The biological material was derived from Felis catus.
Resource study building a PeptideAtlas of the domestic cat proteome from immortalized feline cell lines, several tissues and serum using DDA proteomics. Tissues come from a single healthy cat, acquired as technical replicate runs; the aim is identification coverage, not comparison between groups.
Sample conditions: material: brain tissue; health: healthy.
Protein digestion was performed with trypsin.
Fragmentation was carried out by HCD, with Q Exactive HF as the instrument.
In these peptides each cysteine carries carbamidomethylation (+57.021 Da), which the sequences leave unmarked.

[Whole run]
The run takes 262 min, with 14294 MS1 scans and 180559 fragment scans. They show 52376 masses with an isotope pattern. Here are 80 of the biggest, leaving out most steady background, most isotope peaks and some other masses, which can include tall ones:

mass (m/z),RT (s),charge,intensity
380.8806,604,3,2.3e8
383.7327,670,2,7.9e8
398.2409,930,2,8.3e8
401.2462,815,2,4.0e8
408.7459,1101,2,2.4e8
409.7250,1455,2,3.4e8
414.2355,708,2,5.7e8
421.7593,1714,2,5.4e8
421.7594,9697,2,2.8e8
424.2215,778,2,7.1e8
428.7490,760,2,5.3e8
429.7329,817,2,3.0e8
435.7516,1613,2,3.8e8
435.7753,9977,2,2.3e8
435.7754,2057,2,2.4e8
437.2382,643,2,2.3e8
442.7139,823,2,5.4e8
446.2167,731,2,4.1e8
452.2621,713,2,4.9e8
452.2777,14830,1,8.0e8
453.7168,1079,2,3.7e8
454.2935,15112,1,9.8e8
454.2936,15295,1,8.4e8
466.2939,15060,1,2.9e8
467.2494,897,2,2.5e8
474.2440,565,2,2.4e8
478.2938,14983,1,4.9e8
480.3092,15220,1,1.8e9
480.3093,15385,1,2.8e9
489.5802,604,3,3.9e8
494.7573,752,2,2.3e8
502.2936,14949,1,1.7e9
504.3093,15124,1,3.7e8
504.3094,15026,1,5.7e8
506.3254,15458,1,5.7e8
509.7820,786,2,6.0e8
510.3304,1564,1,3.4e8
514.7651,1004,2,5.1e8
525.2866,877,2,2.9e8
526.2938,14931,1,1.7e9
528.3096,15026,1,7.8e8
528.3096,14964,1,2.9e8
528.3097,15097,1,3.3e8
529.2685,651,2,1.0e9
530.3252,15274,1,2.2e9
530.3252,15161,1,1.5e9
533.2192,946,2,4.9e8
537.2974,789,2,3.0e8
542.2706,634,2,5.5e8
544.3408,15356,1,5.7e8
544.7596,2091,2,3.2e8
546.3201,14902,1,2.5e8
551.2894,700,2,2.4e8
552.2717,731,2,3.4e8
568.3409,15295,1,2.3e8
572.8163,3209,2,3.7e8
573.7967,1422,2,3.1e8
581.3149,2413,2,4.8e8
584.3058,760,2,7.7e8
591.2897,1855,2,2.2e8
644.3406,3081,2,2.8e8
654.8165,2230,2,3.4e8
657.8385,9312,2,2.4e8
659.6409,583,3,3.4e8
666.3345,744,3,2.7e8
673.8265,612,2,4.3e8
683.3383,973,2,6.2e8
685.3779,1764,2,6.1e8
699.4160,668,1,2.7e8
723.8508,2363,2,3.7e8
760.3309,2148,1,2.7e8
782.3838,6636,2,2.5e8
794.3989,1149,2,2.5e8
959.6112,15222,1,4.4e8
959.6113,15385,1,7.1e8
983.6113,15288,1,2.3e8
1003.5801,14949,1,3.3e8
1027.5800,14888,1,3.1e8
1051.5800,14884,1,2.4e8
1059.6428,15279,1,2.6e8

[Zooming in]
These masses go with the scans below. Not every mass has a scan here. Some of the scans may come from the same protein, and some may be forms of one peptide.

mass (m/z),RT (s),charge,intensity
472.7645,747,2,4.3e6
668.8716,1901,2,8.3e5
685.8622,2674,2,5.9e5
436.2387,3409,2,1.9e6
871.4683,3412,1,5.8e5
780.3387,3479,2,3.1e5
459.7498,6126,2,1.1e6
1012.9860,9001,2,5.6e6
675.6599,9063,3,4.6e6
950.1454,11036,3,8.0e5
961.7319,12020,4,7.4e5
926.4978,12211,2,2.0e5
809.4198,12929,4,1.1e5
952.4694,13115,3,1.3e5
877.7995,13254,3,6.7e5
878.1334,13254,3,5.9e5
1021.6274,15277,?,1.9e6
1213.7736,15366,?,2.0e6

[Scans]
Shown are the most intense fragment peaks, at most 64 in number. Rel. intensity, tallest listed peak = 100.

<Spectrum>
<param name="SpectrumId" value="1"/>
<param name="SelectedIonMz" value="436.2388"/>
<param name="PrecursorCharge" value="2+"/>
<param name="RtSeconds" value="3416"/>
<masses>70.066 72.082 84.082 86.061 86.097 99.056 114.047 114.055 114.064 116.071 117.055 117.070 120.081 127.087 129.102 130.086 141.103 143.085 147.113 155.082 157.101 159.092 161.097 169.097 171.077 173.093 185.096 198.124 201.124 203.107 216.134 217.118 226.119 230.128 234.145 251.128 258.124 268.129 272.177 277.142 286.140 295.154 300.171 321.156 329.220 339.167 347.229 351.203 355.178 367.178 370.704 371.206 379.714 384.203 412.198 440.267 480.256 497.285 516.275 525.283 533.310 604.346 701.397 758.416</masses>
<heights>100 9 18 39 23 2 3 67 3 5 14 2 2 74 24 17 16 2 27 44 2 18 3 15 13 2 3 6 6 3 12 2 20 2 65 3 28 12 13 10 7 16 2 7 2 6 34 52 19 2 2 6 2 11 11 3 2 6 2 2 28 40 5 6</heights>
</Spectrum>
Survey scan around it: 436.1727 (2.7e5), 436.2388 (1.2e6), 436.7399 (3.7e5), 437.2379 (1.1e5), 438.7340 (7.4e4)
Peak identities:
y1 +K: 147.113
y2 +S: 234.145
y3 +I: 347.229
y4 +W: 533.310
y5 +A: 604.346
y6 +P: 701.397
y6^2: 351.203
y7 +G: 758.416
y7^2: 379.714
b1 +(+42.01)-A: 114.055
b2 +G: 171.077
b3 +P: 268.129
b4 +A: 339.167
y1-H2O: 129.102
y1-NH3: 130.086
y2-H2O: 216.134
y2-NH3: 217.118
y3-H2O: 329.220
y7-H2O^2: 370.704
b4-H2O: 321.156
a1: 86.061
internal GP-CO: 127.087
internal PA-CO: 141.103
internal GP: 155.082
internal PA: 169.097
internal IS: 201.124
internal GPA: 226.119
internal AW-CO: 230.128
internal AW: 258.124
internal WI-CO: 272.177
internal WI: 300.171
internal PAW: 355.178
internal AWI: 371.206
internal GPAW: 412.198
imm(P): 70.066
imm(K-NH3): 84.082
imm(L/I): 86.097
imm(W): 159.092
Top hit: (+42.01)-AGPAWISK
Assignment confidence: 99%
Other possibilities: nothing close
Source protein: Isocitrate dehydrogenase [NAD] subunit, mitochondrial (IDH3A, A0ABI7Z4Z4)

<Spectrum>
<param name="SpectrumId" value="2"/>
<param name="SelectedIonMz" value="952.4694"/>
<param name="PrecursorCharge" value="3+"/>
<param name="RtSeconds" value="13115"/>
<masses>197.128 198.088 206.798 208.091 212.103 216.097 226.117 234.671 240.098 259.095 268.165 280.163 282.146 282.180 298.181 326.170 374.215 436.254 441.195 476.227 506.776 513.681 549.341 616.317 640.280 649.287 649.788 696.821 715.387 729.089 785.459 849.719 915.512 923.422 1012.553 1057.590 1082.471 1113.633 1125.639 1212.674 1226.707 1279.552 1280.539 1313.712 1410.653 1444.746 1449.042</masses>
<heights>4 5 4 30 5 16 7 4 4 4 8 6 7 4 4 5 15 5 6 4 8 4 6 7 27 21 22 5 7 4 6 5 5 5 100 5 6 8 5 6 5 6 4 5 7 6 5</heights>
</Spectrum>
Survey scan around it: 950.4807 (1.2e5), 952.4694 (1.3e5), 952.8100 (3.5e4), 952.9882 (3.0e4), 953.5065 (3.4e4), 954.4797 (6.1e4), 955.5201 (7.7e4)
Peak identities:
y5: 616.317
y6 +V: 715.387
y8 +SL: 915.512
y9 +P: 1012.553
y9^2: 506.776
y10 +L: 1125.639
y11 +S: 1212.674
y12 +T: 1313.712
y13 +M: 1444.746
b8^2: 476.227
b9 +M: 1082.471
b11^2 +NT: 649.287
b12 +L: 1410.653
b11-H2O: 1279.552
b11-NH3: 1280.539
b11-H2O^2: 640.280
b12-H2O^2: 696.821
internal NT-H2O: 198.088
internal NT: 216.097
b11^2 M+1: 649.788
Top hit: RDACFTSLMNTLMTSLPSLVQQQGR as its M+1 isotope
Assignment confidence: 90%
Other possibilities: nothing close
Source protein: Neurochondrin (NCDN, A0ABI7ZPD4)

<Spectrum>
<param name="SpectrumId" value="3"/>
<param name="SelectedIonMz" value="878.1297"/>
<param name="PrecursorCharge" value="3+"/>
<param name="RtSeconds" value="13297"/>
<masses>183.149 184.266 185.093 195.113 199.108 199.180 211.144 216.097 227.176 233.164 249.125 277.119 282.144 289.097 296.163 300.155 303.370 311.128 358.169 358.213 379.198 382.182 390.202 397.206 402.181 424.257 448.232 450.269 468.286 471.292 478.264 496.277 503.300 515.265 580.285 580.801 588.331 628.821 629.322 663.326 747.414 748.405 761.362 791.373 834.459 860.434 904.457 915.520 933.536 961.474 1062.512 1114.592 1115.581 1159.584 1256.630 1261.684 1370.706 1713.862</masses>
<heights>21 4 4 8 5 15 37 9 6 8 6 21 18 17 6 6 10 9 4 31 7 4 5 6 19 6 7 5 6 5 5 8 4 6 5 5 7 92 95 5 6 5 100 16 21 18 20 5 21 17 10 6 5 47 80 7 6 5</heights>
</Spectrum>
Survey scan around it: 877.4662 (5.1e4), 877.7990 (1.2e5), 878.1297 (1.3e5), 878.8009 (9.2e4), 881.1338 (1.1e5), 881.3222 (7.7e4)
Peak identities:
y3 +CLR: 448.232
y6 +PSE: 761.362
y7 +V: 860.434
y8 +T: 961.474
y9 +T: 1062.512
y10 +P: 1159.584
y10^2: 580.285
y11 +P: 1256.630
y11^2: 628.821
b2 +FE: 277.119
b3 +L: 390.202
b6 +CQL: 791.373
b7 +L: 904.457
b9 +PL: 1114.592
b10 +F: 1261.684
a2: 249.125
internal LP-CO: 183.149
internal PS: 185.093
internal PP: 195.113
internal PT: 199.108
internal LL-CO: 199.180
internal LP: 211.144
internal LL: 227.176
internal PTT-H2O: 282.144
internal CQ: 289.097
internal PPT: 296.163
internal PTT: 300.155
internal PLF: 358.213
internal PPTT: 397.206
internal LCQ: 402.181
internal PPTTV: 496.277
internal LCQL: 515.265
y11^2 M+1: 629.322
Top hit: FELCQLLPLFLPPTTVPSECLR as its M+2 isotope
Assignment confidence: 99%
Other possibilities: nothing close
Source protein: Neurochondrin (NCDN, A0ABI7ZPD4)

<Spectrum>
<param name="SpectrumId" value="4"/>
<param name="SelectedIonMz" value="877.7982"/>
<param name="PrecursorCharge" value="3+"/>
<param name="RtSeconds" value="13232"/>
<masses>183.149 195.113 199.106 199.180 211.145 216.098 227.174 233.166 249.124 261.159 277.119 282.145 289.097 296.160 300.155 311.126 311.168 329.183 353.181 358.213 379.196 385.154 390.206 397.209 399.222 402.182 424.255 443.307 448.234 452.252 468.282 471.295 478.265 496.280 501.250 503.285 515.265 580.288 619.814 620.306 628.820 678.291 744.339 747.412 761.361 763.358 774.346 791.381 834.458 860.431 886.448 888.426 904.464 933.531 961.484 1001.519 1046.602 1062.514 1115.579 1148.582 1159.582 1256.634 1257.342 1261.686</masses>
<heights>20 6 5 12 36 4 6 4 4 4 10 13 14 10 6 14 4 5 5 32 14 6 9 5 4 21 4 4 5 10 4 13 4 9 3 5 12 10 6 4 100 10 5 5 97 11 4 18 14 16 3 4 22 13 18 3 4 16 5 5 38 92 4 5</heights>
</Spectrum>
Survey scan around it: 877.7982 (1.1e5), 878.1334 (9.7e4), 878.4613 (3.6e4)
Peak identities:
y3 +CLR: 448.234
y6 +PSE: 761.361
y7 +V: 860.431
y8 +T: 961.484
y9 +T: 1062.514
y10 +P: 1159.582
y10^2: 580.288
y11 +P: 1256.634
y11^2: 628.820
b2 +FE: 277.119
b3 +L: 390.206
b5 +CQ: 678.291
b6 +L: 791.381
b7 +L: 904.464
b8 +P: 1001.519
b10 +LF: 1261.686
y6-NH3: 744.339
y11-H2O^2: 619.814
y11-NH3^2: 620.306
b6-NH3: 774.346
b7-H2O: 886.448
a2: 249.124
internal LP-CO: 183.149
internal PP: 195.113
internal PT: 199.106
internal LL-CO: 199.180
internal LP: 211.145
internal LL: 227.174
internal LF-CO: 233.166
internal LF: 261.159
internal PTT-H2O: 282.145
internal CQ: 289.097
internal PPT: 296.160
internal PTT: 300.155
internal PLF: 358.213
internal PPTT: 397.209
internal PTTV: 399.222
internal LCQ: 402.182
internal LPLF: 471.295
internal PPTTV: 496.280
internal LCQL: 515.265
Top hit: FELCQLLPLFLPPTTVPSECLR as its M+1 isotope
Assignment confidence: 99%
Other possibilities: nothing close
Source protein: Neurochondrin (NCDN, A0ABI7ZPD4)

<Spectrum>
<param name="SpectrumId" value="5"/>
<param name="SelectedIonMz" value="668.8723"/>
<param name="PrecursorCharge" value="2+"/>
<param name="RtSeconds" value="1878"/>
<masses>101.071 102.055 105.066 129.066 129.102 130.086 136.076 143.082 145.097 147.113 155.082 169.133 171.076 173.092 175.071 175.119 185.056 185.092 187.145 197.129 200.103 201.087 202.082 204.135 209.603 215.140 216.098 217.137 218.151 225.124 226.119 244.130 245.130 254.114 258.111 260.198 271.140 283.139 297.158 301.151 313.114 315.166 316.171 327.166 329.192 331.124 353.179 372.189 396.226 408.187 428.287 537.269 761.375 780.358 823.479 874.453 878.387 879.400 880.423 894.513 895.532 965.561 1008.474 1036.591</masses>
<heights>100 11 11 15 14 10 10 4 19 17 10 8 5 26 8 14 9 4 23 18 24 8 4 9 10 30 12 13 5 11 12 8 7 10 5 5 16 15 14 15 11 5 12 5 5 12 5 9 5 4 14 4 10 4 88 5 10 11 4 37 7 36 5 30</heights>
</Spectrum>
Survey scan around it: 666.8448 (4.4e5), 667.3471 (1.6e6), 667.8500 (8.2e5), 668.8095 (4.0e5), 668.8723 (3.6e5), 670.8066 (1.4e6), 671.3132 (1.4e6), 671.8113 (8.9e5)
Peak identities:
y1 +R: 175.119
y3 +GP: 329.192
y8: 823.479
y9 +A: 894.513
y10 +A: 965.561
y11 +A: 1036.591
b2 +TA: 173.092
b3 +Q: 301.151
b4 +A: 372.189
b2-H2O: 155.082
b3-H2O: 283.139
a2: 145.097
internal AQA: 271.140
internal PANL: 396.226
imm(Q): 101.071
Top hit: TAQAAAPANLVGPR
Assignment confidence: 99%
Other possibilities: nothing close
Source protein: Spt5 C-terminal domain-containing protein (SRRM2, A0ABI7WIZ0)

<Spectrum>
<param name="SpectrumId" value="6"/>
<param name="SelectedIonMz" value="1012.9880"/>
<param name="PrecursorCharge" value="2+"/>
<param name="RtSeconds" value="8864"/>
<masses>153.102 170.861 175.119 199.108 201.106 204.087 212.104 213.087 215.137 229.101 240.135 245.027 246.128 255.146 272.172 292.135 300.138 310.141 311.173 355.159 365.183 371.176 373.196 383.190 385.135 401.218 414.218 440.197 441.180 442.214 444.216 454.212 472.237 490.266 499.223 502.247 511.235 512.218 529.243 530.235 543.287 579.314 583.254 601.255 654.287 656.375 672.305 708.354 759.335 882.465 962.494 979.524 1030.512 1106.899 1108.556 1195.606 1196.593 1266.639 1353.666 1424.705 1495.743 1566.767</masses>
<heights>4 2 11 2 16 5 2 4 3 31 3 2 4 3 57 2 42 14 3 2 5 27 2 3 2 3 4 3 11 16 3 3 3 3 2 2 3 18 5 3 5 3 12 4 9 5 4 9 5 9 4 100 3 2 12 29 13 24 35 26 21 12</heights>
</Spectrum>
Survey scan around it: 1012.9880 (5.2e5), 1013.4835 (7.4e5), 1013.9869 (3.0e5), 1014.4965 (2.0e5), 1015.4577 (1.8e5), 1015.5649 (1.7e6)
Peak identities:
y1 +R: 175.119
y2 +P: 272.172
y3 +E: 401.218
y5 +AA: 543.287
y6 +L: 656.375
y8 +PE: 882.465
y9 +P: 979.524
y10 +E: 1108.556
y11 +S: 1195.606
y12 +A: 1266.639
y13 +S: 1353.666
y14 +A: 1424.705
y15 +A: 1495.743
y16 +A: 1566.767
b5: 530.235
b6 +A: 601.255
b7 +A: 672.305
b8 +S: 759.335
y2-NH3: 255.146
y9-NH3: 962.494
b2-H2O: 213.087
b3-H2O: 310.141
b4-H2O: 441.180
b5-H2O: 512.218
b6-H2O: 583.254
b7-H2O: 654.287
internal TP: 199.108
internal PM-CO: 201.106
internal PM: 229.101
internal PMA: 300.138
internal PMAA: 371.176
internal PMAAA: 442.214
internal PMAAAS: 529.243
internal PPELAA: 579.314
Top hit: ETPMAAASASEPPELAAEPR
Assignment confidence: 99%
Other possibilities: nothing close
Source protein: Amphiphysin (AMPH, A0ABI7X3D8)

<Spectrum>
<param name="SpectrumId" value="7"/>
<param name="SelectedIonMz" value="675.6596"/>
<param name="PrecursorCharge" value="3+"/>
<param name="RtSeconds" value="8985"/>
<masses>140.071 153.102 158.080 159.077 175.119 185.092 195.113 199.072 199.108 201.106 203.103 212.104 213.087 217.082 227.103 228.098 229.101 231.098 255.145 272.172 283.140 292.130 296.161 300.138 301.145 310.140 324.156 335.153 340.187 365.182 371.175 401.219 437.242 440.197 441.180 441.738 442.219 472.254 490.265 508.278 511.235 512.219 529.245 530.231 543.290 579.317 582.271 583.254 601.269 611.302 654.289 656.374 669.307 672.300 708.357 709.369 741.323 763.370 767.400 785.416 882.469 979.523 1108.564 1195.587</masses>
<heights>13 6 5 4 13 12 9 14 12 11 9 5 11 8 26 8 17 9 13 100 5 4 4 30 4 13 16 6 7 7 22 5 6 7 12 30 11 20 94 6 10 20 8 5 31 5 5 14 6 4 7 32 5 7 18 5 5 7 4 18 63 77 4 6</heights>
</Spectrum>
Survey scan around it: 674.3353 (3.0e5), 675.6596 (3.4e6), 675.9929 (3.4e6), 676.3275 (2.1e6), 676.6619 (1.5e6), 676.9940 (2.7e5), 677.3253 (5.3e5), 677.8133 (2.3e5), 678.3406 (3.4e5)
The same neutral mass as scan 6, at another charge, but 2 min later. Shared peaks include scan 6's y2, y3, y5, y6, y8, y9, y10 and y11.
Peak identities:
y1 +R: 175.119
y2 +P: 272.172
y3 +E: 401.219
y4 +A: 472.254
y5 +A: 543.290
y6 +L: 656.374
y7 +E: 785.416
y8 +P: 882.469
y8^2: 441.738
y9 +P: 979.523
y9^2: 490.265
y10 +E: 1108.564
y11 +S: 1195.587
b2 +ET: 231.098
b5 +PMA: 530.231
b6 +A: 601.269
b7 +A: 672.300
y2-NH3: 255.145
y7-H2O: 767.400
b2-H2O: 213.087
b3-H2O: 310.140
b4-H2O: 441.180
b5-H2O: 512.219
b6-H2O: 583.254
b7-H2O: 654.289
b8-H2O: 741.323
a2: 203.103
internal AS: 159.077
internal PP: 195.113
internal SE-H2O: 199.072
internal TP: 199.108
internal PM-CO: 201.106
internal SE: 217.082
internal EP: 227.103
internal PM: 229.101
internal PMA: 300.138
internal EPP: 324.156
internal PEL: 340.187
internal PMAA: 371.175
internal PPEL: 437.242
internal PPELA: 508.278
internal PMAAAS: 529.245
internal PPELAA: 579.317
internal PELAAE: 611.302
Top hit: ETPMAAASASEPPELAAEPR
Assignment confidence: 99%
Other possibilities: nothing close
Source protein: Amphiphysin (AMPH, A0ABI7X3D8)

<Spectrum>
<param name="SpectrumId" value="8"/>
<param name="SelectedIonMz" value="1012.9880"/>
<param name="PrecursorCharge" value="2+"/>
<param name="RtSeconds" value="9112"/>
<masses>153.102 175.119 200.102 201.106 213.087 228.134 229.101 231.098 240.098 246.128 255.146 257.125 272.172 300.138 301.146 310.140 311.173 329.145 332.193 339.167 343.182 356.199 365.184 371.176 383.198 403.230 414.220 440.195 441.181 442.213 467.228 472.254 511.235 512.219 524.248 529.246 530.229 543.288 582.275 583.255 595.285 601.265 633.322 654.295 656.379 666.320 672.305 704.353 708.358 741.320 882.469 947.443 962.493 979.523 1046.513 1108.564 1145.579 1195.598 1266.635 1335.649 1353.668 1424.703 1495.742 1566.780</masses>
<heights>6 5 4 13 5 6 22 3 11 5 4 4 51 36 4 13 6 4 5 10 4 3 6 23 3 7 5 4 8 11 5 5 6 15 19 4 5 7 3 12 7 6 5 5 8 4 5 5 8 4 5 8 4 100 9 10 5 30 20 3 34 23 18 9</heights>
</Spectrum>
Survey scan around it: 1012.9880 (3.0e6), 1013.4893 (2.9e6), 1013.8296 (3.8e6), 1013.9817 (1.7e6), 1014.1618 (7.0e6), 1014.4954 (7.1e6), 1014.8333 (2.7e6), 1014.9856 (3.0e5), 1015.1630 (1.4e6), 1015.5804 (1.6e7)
The same precursor as scan 6, but 4 min later. The peaks in common include that scan's y9, y10, y11, y12, y13, y14, y15 and y16.
Peak identities:
y1 +R: 175.119
y2 +P: 272.172
y4 +AE: 472.254
y5 +A: 543.288
y6 +L: 656.379
y8 +PE: 882.469
y9 +P: 979.523
y10 +E: 1108.564
y11 +S: 1195.598
y12 +A: 1266.635
y13 +S: 1353.668
y14 +A: 1424.703
y15 +A: 1495.742
y16 +A: 1566.780
b2 +ET: 231.098
b5 +PMA: 530.229
b6 +A: 601.265
b7 +A: 672.305
y2-NH3: 255.146
y9-NH3: 962.493
y13-H2O: 1335.649
b2-H2O: 213.087
b3-H2O: 310.140
b4-H2O: 441.181
b5-H2O: 512.219
b6-H2O: 583.255
b7-H2O: 654.295
b8-H2O: 741.320
internal PM-CO: 201.106
internal PM: 229.101
internal PMA: 300.138
internal PMAA: 371.176
internal PMAAA: 442.213
internal PMAAAS: 529.246
Top hit: ETPMAAASASEPPELAAEPR
Assignment confidence: 99%
Other possibilities: nothing close
Source protein: Amphiphysin (AMPH, A0ABI7X3D8)

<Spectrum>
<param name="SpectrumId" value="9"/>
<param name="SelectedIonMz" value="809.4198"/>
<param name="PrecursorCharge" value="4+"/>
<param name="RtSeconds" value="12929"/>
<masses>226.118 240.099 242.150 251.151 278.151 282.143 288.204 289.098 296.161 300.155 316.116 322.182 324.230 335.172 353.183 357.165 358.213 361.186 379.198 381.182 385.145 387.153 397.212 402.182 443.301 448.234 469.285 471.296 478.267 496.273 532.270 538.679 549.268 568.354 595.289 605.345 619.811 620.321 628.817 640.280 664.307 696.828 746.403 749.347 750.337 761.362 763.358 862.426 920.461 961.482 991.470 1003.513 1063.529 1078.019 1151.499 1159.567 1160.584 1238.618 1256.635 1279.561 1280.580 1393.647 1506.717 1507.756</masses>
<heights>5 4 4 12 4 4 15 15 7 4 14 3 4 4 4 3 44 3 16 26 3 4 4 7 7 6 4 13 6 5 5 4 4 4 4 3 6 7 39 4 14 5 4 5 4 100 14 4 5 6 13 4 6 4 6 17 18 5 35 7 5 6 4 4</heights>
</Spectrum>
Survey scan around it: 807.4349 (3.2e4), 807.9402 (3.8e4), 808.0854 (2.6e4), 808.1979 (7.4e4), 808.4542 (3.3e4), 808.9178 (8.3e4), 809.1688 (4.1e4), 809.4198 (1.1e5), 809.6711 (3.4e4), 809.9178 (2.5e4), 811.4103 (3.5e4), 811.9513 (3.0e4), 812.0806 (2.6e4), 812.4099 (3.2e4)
Peak identities:
y2 +LR: 288.204
y3 +C: 448.234
y5 +SE: 664.307
y6 +P: 761.362
y6^2: 381.182
y8 +TV: 961.482
y10 +PT: 1159.567
y11 +P: 1256.635
y11^2: 628.817
b3 +AED: 316.116
b4 +A: 387.153
b7 +SKF: 749.347
b9 +EL: 991.470
b10 +C: 1151.499
b11 +Q: 1279.561
b11^2: 640.280
b12^2 +L: 696.828
y11-H2O: 1238.618
y11-H2O^2: 619.811
y26-NH3^2: 1507.756
internal QL: 242.150
internal PPT-H2O: 278.151
internal PTT-H2O: 282.143
internal CQ: 289.098
internal PPT: 296.161
internal PTT: 300.155
internal LLP: 324.230
internal PLF: 358.213
internal LCQ: 402.182
internal LPLF: 471.296
internal PPTTV: 496.273
Top hit: AEDASKFELCQLLPLFLPPTTVPSECLR as its M+3 isotope
Assignment confidence: 98%
Other possibilities: nothing close
Source protein: Neurochondrin (NCDN, A0ABI7ZPD4)

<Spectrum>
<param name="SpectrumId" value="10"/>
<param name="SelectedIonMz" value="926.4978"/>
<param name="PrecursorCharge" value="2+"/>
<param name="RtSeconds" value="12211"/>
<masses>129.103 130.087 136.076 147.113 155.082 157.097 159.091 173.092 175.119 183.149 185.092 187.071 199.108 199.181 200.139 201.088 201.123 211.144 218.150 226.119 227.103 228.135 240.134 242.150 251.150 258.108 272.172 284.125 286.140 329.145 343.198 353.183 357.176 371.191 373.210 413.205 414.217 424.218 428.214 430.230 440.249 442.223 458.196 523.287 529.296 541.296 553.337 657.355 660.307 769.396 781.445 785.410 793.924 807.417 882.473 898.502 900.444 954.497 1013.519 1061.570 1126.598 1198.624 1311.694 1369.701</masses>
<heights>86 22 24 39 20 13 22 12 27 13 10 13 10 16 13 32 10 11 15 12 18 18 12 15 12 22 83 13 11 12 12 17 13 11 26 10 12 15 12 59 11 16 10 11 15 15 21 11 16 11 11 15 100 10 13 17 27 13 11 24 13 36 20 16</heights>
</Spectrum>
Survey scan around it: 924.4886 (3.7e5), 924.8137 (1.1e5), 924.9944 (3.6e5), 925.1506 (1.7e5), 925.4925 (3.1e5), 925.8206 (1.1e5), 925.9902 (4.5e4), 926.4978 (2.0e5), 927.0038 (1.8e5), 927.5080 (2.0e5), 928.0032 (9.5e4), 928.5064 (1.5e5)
Peak identities:
y1 +K: 147.113
y3 +PE: 373.210
y4 +G: 430.230
y5 +V: 529.296
y6 +Q: 657.355
y7 +Q: 785.410
y8 +L: 898.502
y9 +Y: 1061.570
y10 +H: 1198.624
y11 +I: 1311.694
b2 +EA: 201.088
b4 +IG: 371.191
b5 +A: 442.223
b6 +V: 541.296
b9 +IHY: 954.497
y1-H2O: 129.103
y1-NH3: 130.087
y4-NH3: 413.205
b4-H2O: 353.183
b5-H2O: 424.218
b6-H2O: 523.287
a2: 173.092
a4: 343.198
internal GAV: 228.135
internal AIG: 242.150
internal GPE: 284.125
imm(Y): 136.076
Top hit: EAIGAVIHYLQQVGPEK
Assignment confidence: 99%
Other possibilities: nothing close
Source protein: Neurochondrin (NCDN, A0ABI7ZPD4)

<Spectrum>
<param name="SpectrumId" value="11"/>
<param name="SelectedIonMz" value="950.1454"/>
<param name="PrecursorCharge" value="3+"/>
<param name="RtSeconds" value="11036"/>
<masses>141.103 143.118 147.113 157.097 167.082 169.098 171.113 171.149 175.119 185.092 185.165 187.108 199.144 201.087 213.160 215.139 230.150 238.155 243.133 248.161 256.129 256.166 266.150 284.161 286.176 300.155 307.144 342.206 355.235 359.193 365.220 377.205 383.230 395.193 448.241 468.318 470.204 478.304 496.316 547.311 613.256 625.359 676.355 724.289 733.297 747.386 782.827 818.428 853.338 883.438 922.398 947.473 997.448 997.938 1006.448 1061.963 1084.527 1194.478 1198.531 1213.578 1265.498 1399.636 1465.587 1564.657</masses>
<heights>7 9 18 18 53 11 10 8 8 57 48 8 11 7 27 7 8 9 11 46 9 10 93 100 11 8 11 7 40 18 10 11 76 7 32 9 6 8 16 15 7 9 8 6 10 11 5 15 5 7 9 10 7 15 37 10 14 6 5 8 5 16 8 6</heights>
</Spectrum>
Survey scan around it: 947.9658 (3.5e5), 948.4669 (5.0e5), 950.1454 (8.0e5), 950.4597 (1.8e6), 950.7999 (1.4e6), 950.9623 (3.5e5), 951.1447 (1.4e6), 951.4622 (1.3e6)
Peak identities:
y1 +K: 147.113
y2 +T: 248.161
y3 +E: 377.205
y4 +A: 448.241
y5 +V: 547.311
y6 +E: 676.355
y7 +A: 747.386
y8 +A: 818.428
y9 +E: 947.473
y10 +H: 1084.527
y11 +E: 1213.578
y13 +GE: 1399.636
y17^2: 922.398
y19^2 +PA: 1006.448
b2 +VI: 213.160
b5 +PSV: 496.316
y2-H2O: 230.150
y3-H2O: 359.193
y19-H2O^2: 997.448
y19-NH3^2: 997.938
y20-H2O^2: 1061.963
b5-H2O: 478.304
a2: 185.165
a5: 468.318
internal PAS: 256.129
internal PSV-H2O: 266.150
internal PSV: 284.161
internal SVV: 286.176
internal AEV: 300.155
internal VIE: 342.206
internal PSVV: 383.230
internal PASNNE: 613.256
internal PSVVIE: 625.359
Top hit: VIPSVVIEPASNNEGEEHEAAEVAETK
Assignment confidence: 99%
Other possibilities: nothing close
Source protein: Amphiphysin (AMPH, A0ABI7X3D8)

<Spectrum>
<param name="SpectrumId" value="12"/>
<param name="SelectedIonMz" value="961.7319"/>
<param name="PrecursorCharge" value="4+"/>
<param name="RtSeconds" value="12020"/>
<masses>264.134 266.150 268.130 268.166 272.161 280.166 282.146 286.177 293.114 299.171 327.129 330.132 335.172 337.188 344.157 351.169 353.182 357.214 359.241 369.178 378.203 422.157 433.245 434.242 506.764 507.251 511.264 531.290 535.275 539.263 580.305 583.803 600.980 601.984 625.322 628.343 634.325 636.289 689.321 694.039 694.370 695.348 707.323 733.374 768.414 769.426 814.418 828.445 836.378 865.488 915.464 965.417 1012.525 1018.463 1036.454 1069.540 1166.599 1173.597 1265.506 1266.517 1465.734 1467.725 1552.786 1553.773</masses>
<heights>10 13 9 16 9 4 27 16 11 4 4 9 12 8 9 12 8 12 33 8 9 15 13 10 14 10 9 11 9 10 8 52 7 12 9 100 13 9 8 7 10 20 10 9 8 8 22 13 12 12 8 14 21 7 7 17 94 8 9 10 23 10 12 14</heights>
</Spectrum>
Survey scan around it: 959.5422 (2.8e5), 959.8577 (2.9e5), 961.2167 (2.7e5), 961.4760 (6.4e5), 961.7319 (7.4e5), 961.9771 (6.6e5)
Peak identities:
y3 +ALR: 359.241
y5 +GD: 531.290
y5^2: 266.150
y6 +P: 628.343
y7 +W: 814.418
y8 +T: 915.464
y9 +P: 1012.525
y9^2: 506.764
y10 +G: 1069.540
y10^2: 535.275
y11 +P: 1166.599
y11^2: 583.803
y12^2 +T: 634.325
y14 +PT: 1465.734
y14^2: 733.374
y15 +S: 1552.786
b3 +TLY: 378.203
b4 +E: 507.251
b5 +E: 636.289
b6 +A: 707.323
b7 +E: 836.378
b8 +E: 965.417
b9 +A: 1036.454
b11 +ND: 1265.506
y12-H2O^2: 625.322
b6-H2O: 689.321
internal ATL-H2O: 268.166
internal VAT: 272.161
internal ATL: 286.177
internal YE: 293.114
internal QVA: 299.171
internal EEA: 330.132
internal SQQ: 344.157
internal TPGP: 353.182
internal ATLA: 357.214
internal YEE: 422.157
internal PGPTW: 539.263
b11 M+1: 1266.517
Top hit: TLYEEAEEANDLSQQVATLAISPTTPGPTWPGDALR as its M+2 isotope
Assignment confidence: 85%
Other possibilities: TLYEEAEEAN(+0.98)DLSQQVATLAISPTTPGPTWPGDALR as its M+1 isotope, probability 10%
The extra dalton could be deamidation or an isotope peak.
Source protein: Neurochondrin (NCDN, A0ABI7ZPD4)

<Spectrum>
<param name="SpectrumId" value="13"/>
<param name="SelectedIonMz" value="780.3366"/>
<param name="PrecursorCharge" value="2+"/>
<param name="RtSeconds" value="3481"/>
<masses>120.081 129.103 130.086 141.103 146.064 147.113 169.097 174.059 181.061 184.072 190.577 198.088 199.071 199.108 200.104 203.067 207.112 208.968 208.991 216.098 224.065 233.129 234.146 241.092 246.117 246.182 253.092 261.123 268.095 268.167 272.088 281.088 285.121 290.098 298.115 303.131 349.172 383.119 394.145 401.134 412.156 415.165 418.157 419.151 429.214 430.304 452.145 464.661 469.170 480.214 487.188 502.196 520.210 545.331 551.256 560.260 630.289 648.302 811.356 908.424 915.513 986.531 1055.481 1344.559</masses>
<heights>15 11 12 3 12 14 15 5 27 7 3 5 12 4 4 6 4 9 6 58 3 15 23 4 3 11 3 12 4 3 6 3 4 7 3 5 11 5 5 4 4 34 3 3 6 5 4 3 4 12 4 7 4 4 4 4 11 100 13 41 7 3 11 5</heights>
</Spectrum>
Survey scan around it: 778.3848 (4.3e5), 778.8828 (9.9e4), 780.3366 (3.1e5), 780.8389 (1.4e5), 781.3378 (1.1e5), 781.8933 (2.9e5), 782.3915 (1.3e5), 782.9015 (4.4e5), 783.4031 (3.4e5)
Peak identities:
y1 +K: 147.113
y2 +S: 234.146
y3 +D: 349.172
y4 +M: 480.214
y5 +A: 551.256
y6 +P: 648.302
y7 +Y: 811.356
y8 +P: 908.424
y9 +F: 1055.481
b2 +SQ: 216.098
b3 +S: 303.131
b4 +D: 418.157
y1-H2O: 129.103
y1-NH3: 130.086
y6-H2O: 630.289
b2-H2O: 198.088
b2-NH3: 199.071
b3-H2O: 285.121
b4-NH3: 401.134
internal PA-CO: 141.103
internal PA: 169.097
internal SD: 203.067
internal PY-CO: 233.129
internal PY: 261.123
internal SDS-H2O: 272.088
internal SDS: 290.098
internal PAMD: 415.165
internal PYPA: 429.214
internal PAMDS: 502.196
imm(F): 120.081
Top hit: SQSDSFPYPAMDSK
Assignment confidence: 99%
Other possibilities: nothing close
Source protein: Spt5 C-terminal domain-containing protein (SRRM2, A0ABI7WIZ0)

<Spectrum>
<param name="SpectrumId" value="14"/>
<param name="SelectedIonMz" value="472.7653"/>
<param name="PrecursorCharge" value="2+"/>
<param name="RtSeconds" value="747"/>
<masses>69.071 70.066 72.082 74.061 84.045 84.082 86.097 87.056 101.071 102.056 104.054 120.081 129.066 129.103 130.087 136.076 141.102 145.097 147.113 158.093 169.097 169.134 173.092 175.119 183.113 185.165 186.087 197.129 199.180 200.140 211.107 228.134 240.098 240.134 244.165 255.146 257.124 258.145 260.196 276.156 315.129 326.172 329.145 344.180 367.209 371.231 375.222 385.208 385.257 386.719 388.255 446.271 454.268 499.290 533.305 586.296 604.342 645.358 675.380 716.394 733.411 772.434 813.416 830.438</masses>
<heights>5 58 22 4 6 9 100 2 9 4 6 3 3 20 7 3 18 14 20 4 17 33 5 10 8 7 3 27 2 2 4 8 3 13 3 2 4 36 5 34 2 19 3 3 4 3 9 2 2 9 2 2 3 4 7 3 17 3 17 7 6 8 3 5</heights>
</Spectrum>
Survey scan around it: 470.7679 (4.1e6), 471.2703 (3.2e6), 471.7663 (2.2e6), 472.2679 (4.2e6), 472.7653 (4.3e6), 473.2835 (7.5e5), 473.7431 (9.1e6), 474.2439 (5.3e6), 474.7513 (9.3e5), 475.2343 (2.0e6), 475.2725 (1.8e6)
Peak identities:
y1 +R: 175.119
y4 +LAS: 446.271
y5 +S: 533.305
y6 +A: 604.342
y7 +A: 675.380
y8 +P: 772.434
y8^2: 386.719
b2 +TA: 173.092
y1-NH3: 158.093
a1: 74.061
a2: 145.097
internal APA: 240.134
imm(P): 70.066
imm(L/I): 86.097
Top hit: TAPAASLASR
Assignment confidence: 95%
Other possibilities: nothing close
Source protein: Spt5 C-terminal domain-containing protein (SRRM2, A0ABI7WIZ0)
Likely co-fragmented peptide: INAEQQLK (2+), giving y1 147.113, b2 228.134, y2 260.196, y3 388.255, y5 645.358, y6 716.394, y7 830.438

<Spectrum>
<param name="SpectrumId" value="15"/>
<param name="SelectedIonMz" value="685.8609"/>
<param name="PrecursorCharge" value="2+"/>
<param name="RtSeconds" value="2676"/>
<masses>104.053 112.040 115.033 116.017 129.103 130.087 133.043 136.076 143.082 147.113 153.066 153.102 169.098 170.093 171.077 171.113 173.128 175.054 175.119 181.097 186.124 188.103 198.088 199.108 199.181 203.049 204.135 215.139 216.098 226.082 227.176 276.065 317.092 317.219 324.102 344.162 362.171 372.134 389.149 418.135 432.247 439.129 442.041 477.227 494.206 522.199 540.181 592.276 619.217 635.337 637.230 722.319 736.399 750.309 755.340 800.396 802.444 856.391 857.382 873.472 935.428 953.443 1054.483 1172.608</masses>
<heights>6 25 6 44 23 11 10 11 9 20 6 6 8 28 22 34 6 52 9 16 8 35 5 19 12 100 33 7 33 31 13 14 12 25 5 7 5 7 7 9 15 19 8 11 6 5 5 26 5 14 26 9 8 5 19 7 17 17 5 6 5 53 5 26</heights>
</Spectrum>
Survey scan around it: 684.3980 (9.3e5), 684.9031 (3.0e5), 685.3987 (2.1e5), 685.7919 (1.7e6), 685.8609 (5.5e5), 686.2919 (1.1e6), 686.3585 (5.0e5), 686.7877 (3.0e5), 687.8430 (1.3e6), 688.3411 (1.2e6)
Peak identities:
y1 +R: 175.119
y8: 802.444
y9 +A: 873.472
y12 +PAM: 1172.608
y13^2 +P: 635.337
b2 +TP: 199.108
b2-H2O: 181.097
a2: 171.113
imm(M): 104.053
Top hit: TPPAMAPASLTSAR
Assignment confidence: 90%
Other possibilities: nothing close
Source protein: Spt5 C-terminal domain-containing protein (SRRM2, A0ABI7WIZ0)

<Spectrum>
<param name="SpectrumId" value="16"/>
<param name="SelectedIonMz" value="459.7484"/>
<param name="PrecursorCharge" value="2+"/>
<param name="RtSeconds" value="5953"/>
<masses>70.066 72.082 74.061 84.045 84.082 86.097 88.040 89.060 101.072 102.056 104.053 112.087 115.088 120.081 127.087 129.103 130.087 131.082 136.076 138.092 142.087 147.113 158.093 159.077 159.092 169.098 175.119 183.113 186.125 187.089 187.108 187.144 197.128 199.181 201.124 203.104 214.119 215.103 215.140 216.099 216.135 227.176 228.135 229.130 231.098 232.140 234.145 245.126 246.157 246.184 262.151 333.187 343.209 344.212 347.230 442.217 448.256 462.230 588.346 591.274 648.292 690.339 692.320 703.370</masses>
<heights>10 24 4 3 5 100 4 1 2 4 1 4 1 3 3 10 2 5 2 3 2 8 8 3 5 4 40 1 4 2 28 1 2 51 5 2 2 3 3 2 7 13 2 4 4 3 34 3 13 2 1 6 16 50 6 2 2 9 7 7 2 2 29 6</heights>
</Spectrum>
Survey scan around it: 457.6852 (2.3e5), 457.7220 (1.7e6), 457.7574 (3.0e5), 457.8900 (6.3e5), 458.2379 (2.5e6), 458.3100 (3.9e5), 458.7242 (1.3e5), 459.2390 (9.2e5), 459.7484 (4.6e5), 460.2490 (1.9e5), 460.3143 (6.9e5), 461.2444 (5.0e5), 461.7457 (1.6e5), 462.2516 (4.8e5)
Peak identities:
y1 +R: 175.119
y2 +S: 262.151
y3 +A: 333.187
y4 +E: 462.230
y5 +E: 591.274
y6 +T: 692.320
b2 +LI: 227.176
y1-NH3: 158.093
y2-NH3: 245.126
a2: 199.181
internal AS-CO: 131.082
internal AS: 159.077
internal IT-CO: 187.144
internal IT-H2O: 197.128
internal TE-CO: 203.104
internal IT: 215.140
internal TE: 231.098
imm(T): 74.061
imm(E-H2O): 84.045
imm(L/I): 86.097
imm(E): 102.056
imm(R-NH3): 112.087
Top hit: LITEEASR
Assignment confidence: 50%
Other possibilities: LLTEEASR, probability 50%
Mass alone cannot separate the I and L versions.
Source protein: Isocitrate dehydrogenase [NAD] subunit, mitochondrial (IDH3A, A0ABI7Z4Z4)

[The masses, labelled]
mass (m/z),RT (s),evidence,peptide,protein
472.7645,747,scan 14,TAPAASLASR,SRRM2
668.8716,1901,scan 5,TAQAAAPANLVGPR,SRRM2
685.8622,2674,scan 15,TPPAMAPASLTSAR,SRRM2
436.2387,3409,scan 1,(+42.01)-AGPAWISK,IDH3A
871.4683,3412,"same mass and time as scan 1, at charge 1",(+42.01)-AGPAWISK,IDH3A
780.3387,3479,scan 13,SQSDSFPYPAMDSK,SRRM2
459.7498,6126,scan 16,LITEEASR (I or L uncertain),IDH3A
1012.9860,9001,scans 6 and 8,ETPMAAASASEPPELAAEPR,AMPH
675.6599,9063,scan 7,ETPMAAASASEPPELAAEPR,AMPH
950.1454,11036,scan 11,VIPSVVIEPASNNEGEEHEAAEVAETK,AMPH
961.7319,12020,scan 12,TLYEEAEEANDLSQQVATLAISPTTPGPTWPGDALR as its M+2 isotope,NCDN
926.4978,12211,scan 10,EAIGAVIHYLQQVGPEK,NCDN
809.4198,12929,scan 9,AEDASKFELCQLLPLFLPPTTVPSECLR as its M+3 isotope,NCDN
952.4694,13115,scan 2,RDACFTSLMNTLMTSLPSLVQQQGR as its M+1 isotope,NCDN
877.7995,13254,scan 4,FELCQLLPLFLPPTTVPSECLR as its M+1 isotope,NCDN
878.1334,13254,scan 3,FELCQLLPLFLPPTTVPSECLR as its M+2 isotope,NCDN
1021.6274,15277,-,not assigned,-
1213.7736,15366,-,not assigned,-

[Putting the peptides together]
- Scans 1 and 16: 2 peptides of Isocitrate dehydrogenase [NAD] subunit, mitochondrial (IDH3A, A0ABI7Z4Z4). These scans cover residues 2-9 and 162-169 of its 358 residues.
- Scans 2, 3, 4, 9, 10 and 12: 5 peptides of Neurochondrin (NCDN, A0ABI7ZPD4). These scans cover residues 232-259, 370-386, 427-462 and 538-562 of its 729 residues.
- Scans 5, 13, 14 and 15: 4 peptides of Spt5 C-terminal domain-containing protein (SRRM2, A0ABI7WIZ0). These scans cover residues 1146-1159, 2223-2232, 2330-2343 and 2358-2371 of its 2761 residues.
- Scans 6, 7, 8 and 11: 2 peptides of Amphiphysin (AMPH, A0ABI7X3D8). These scans cover residues 1115-1161 of its 1258 residues.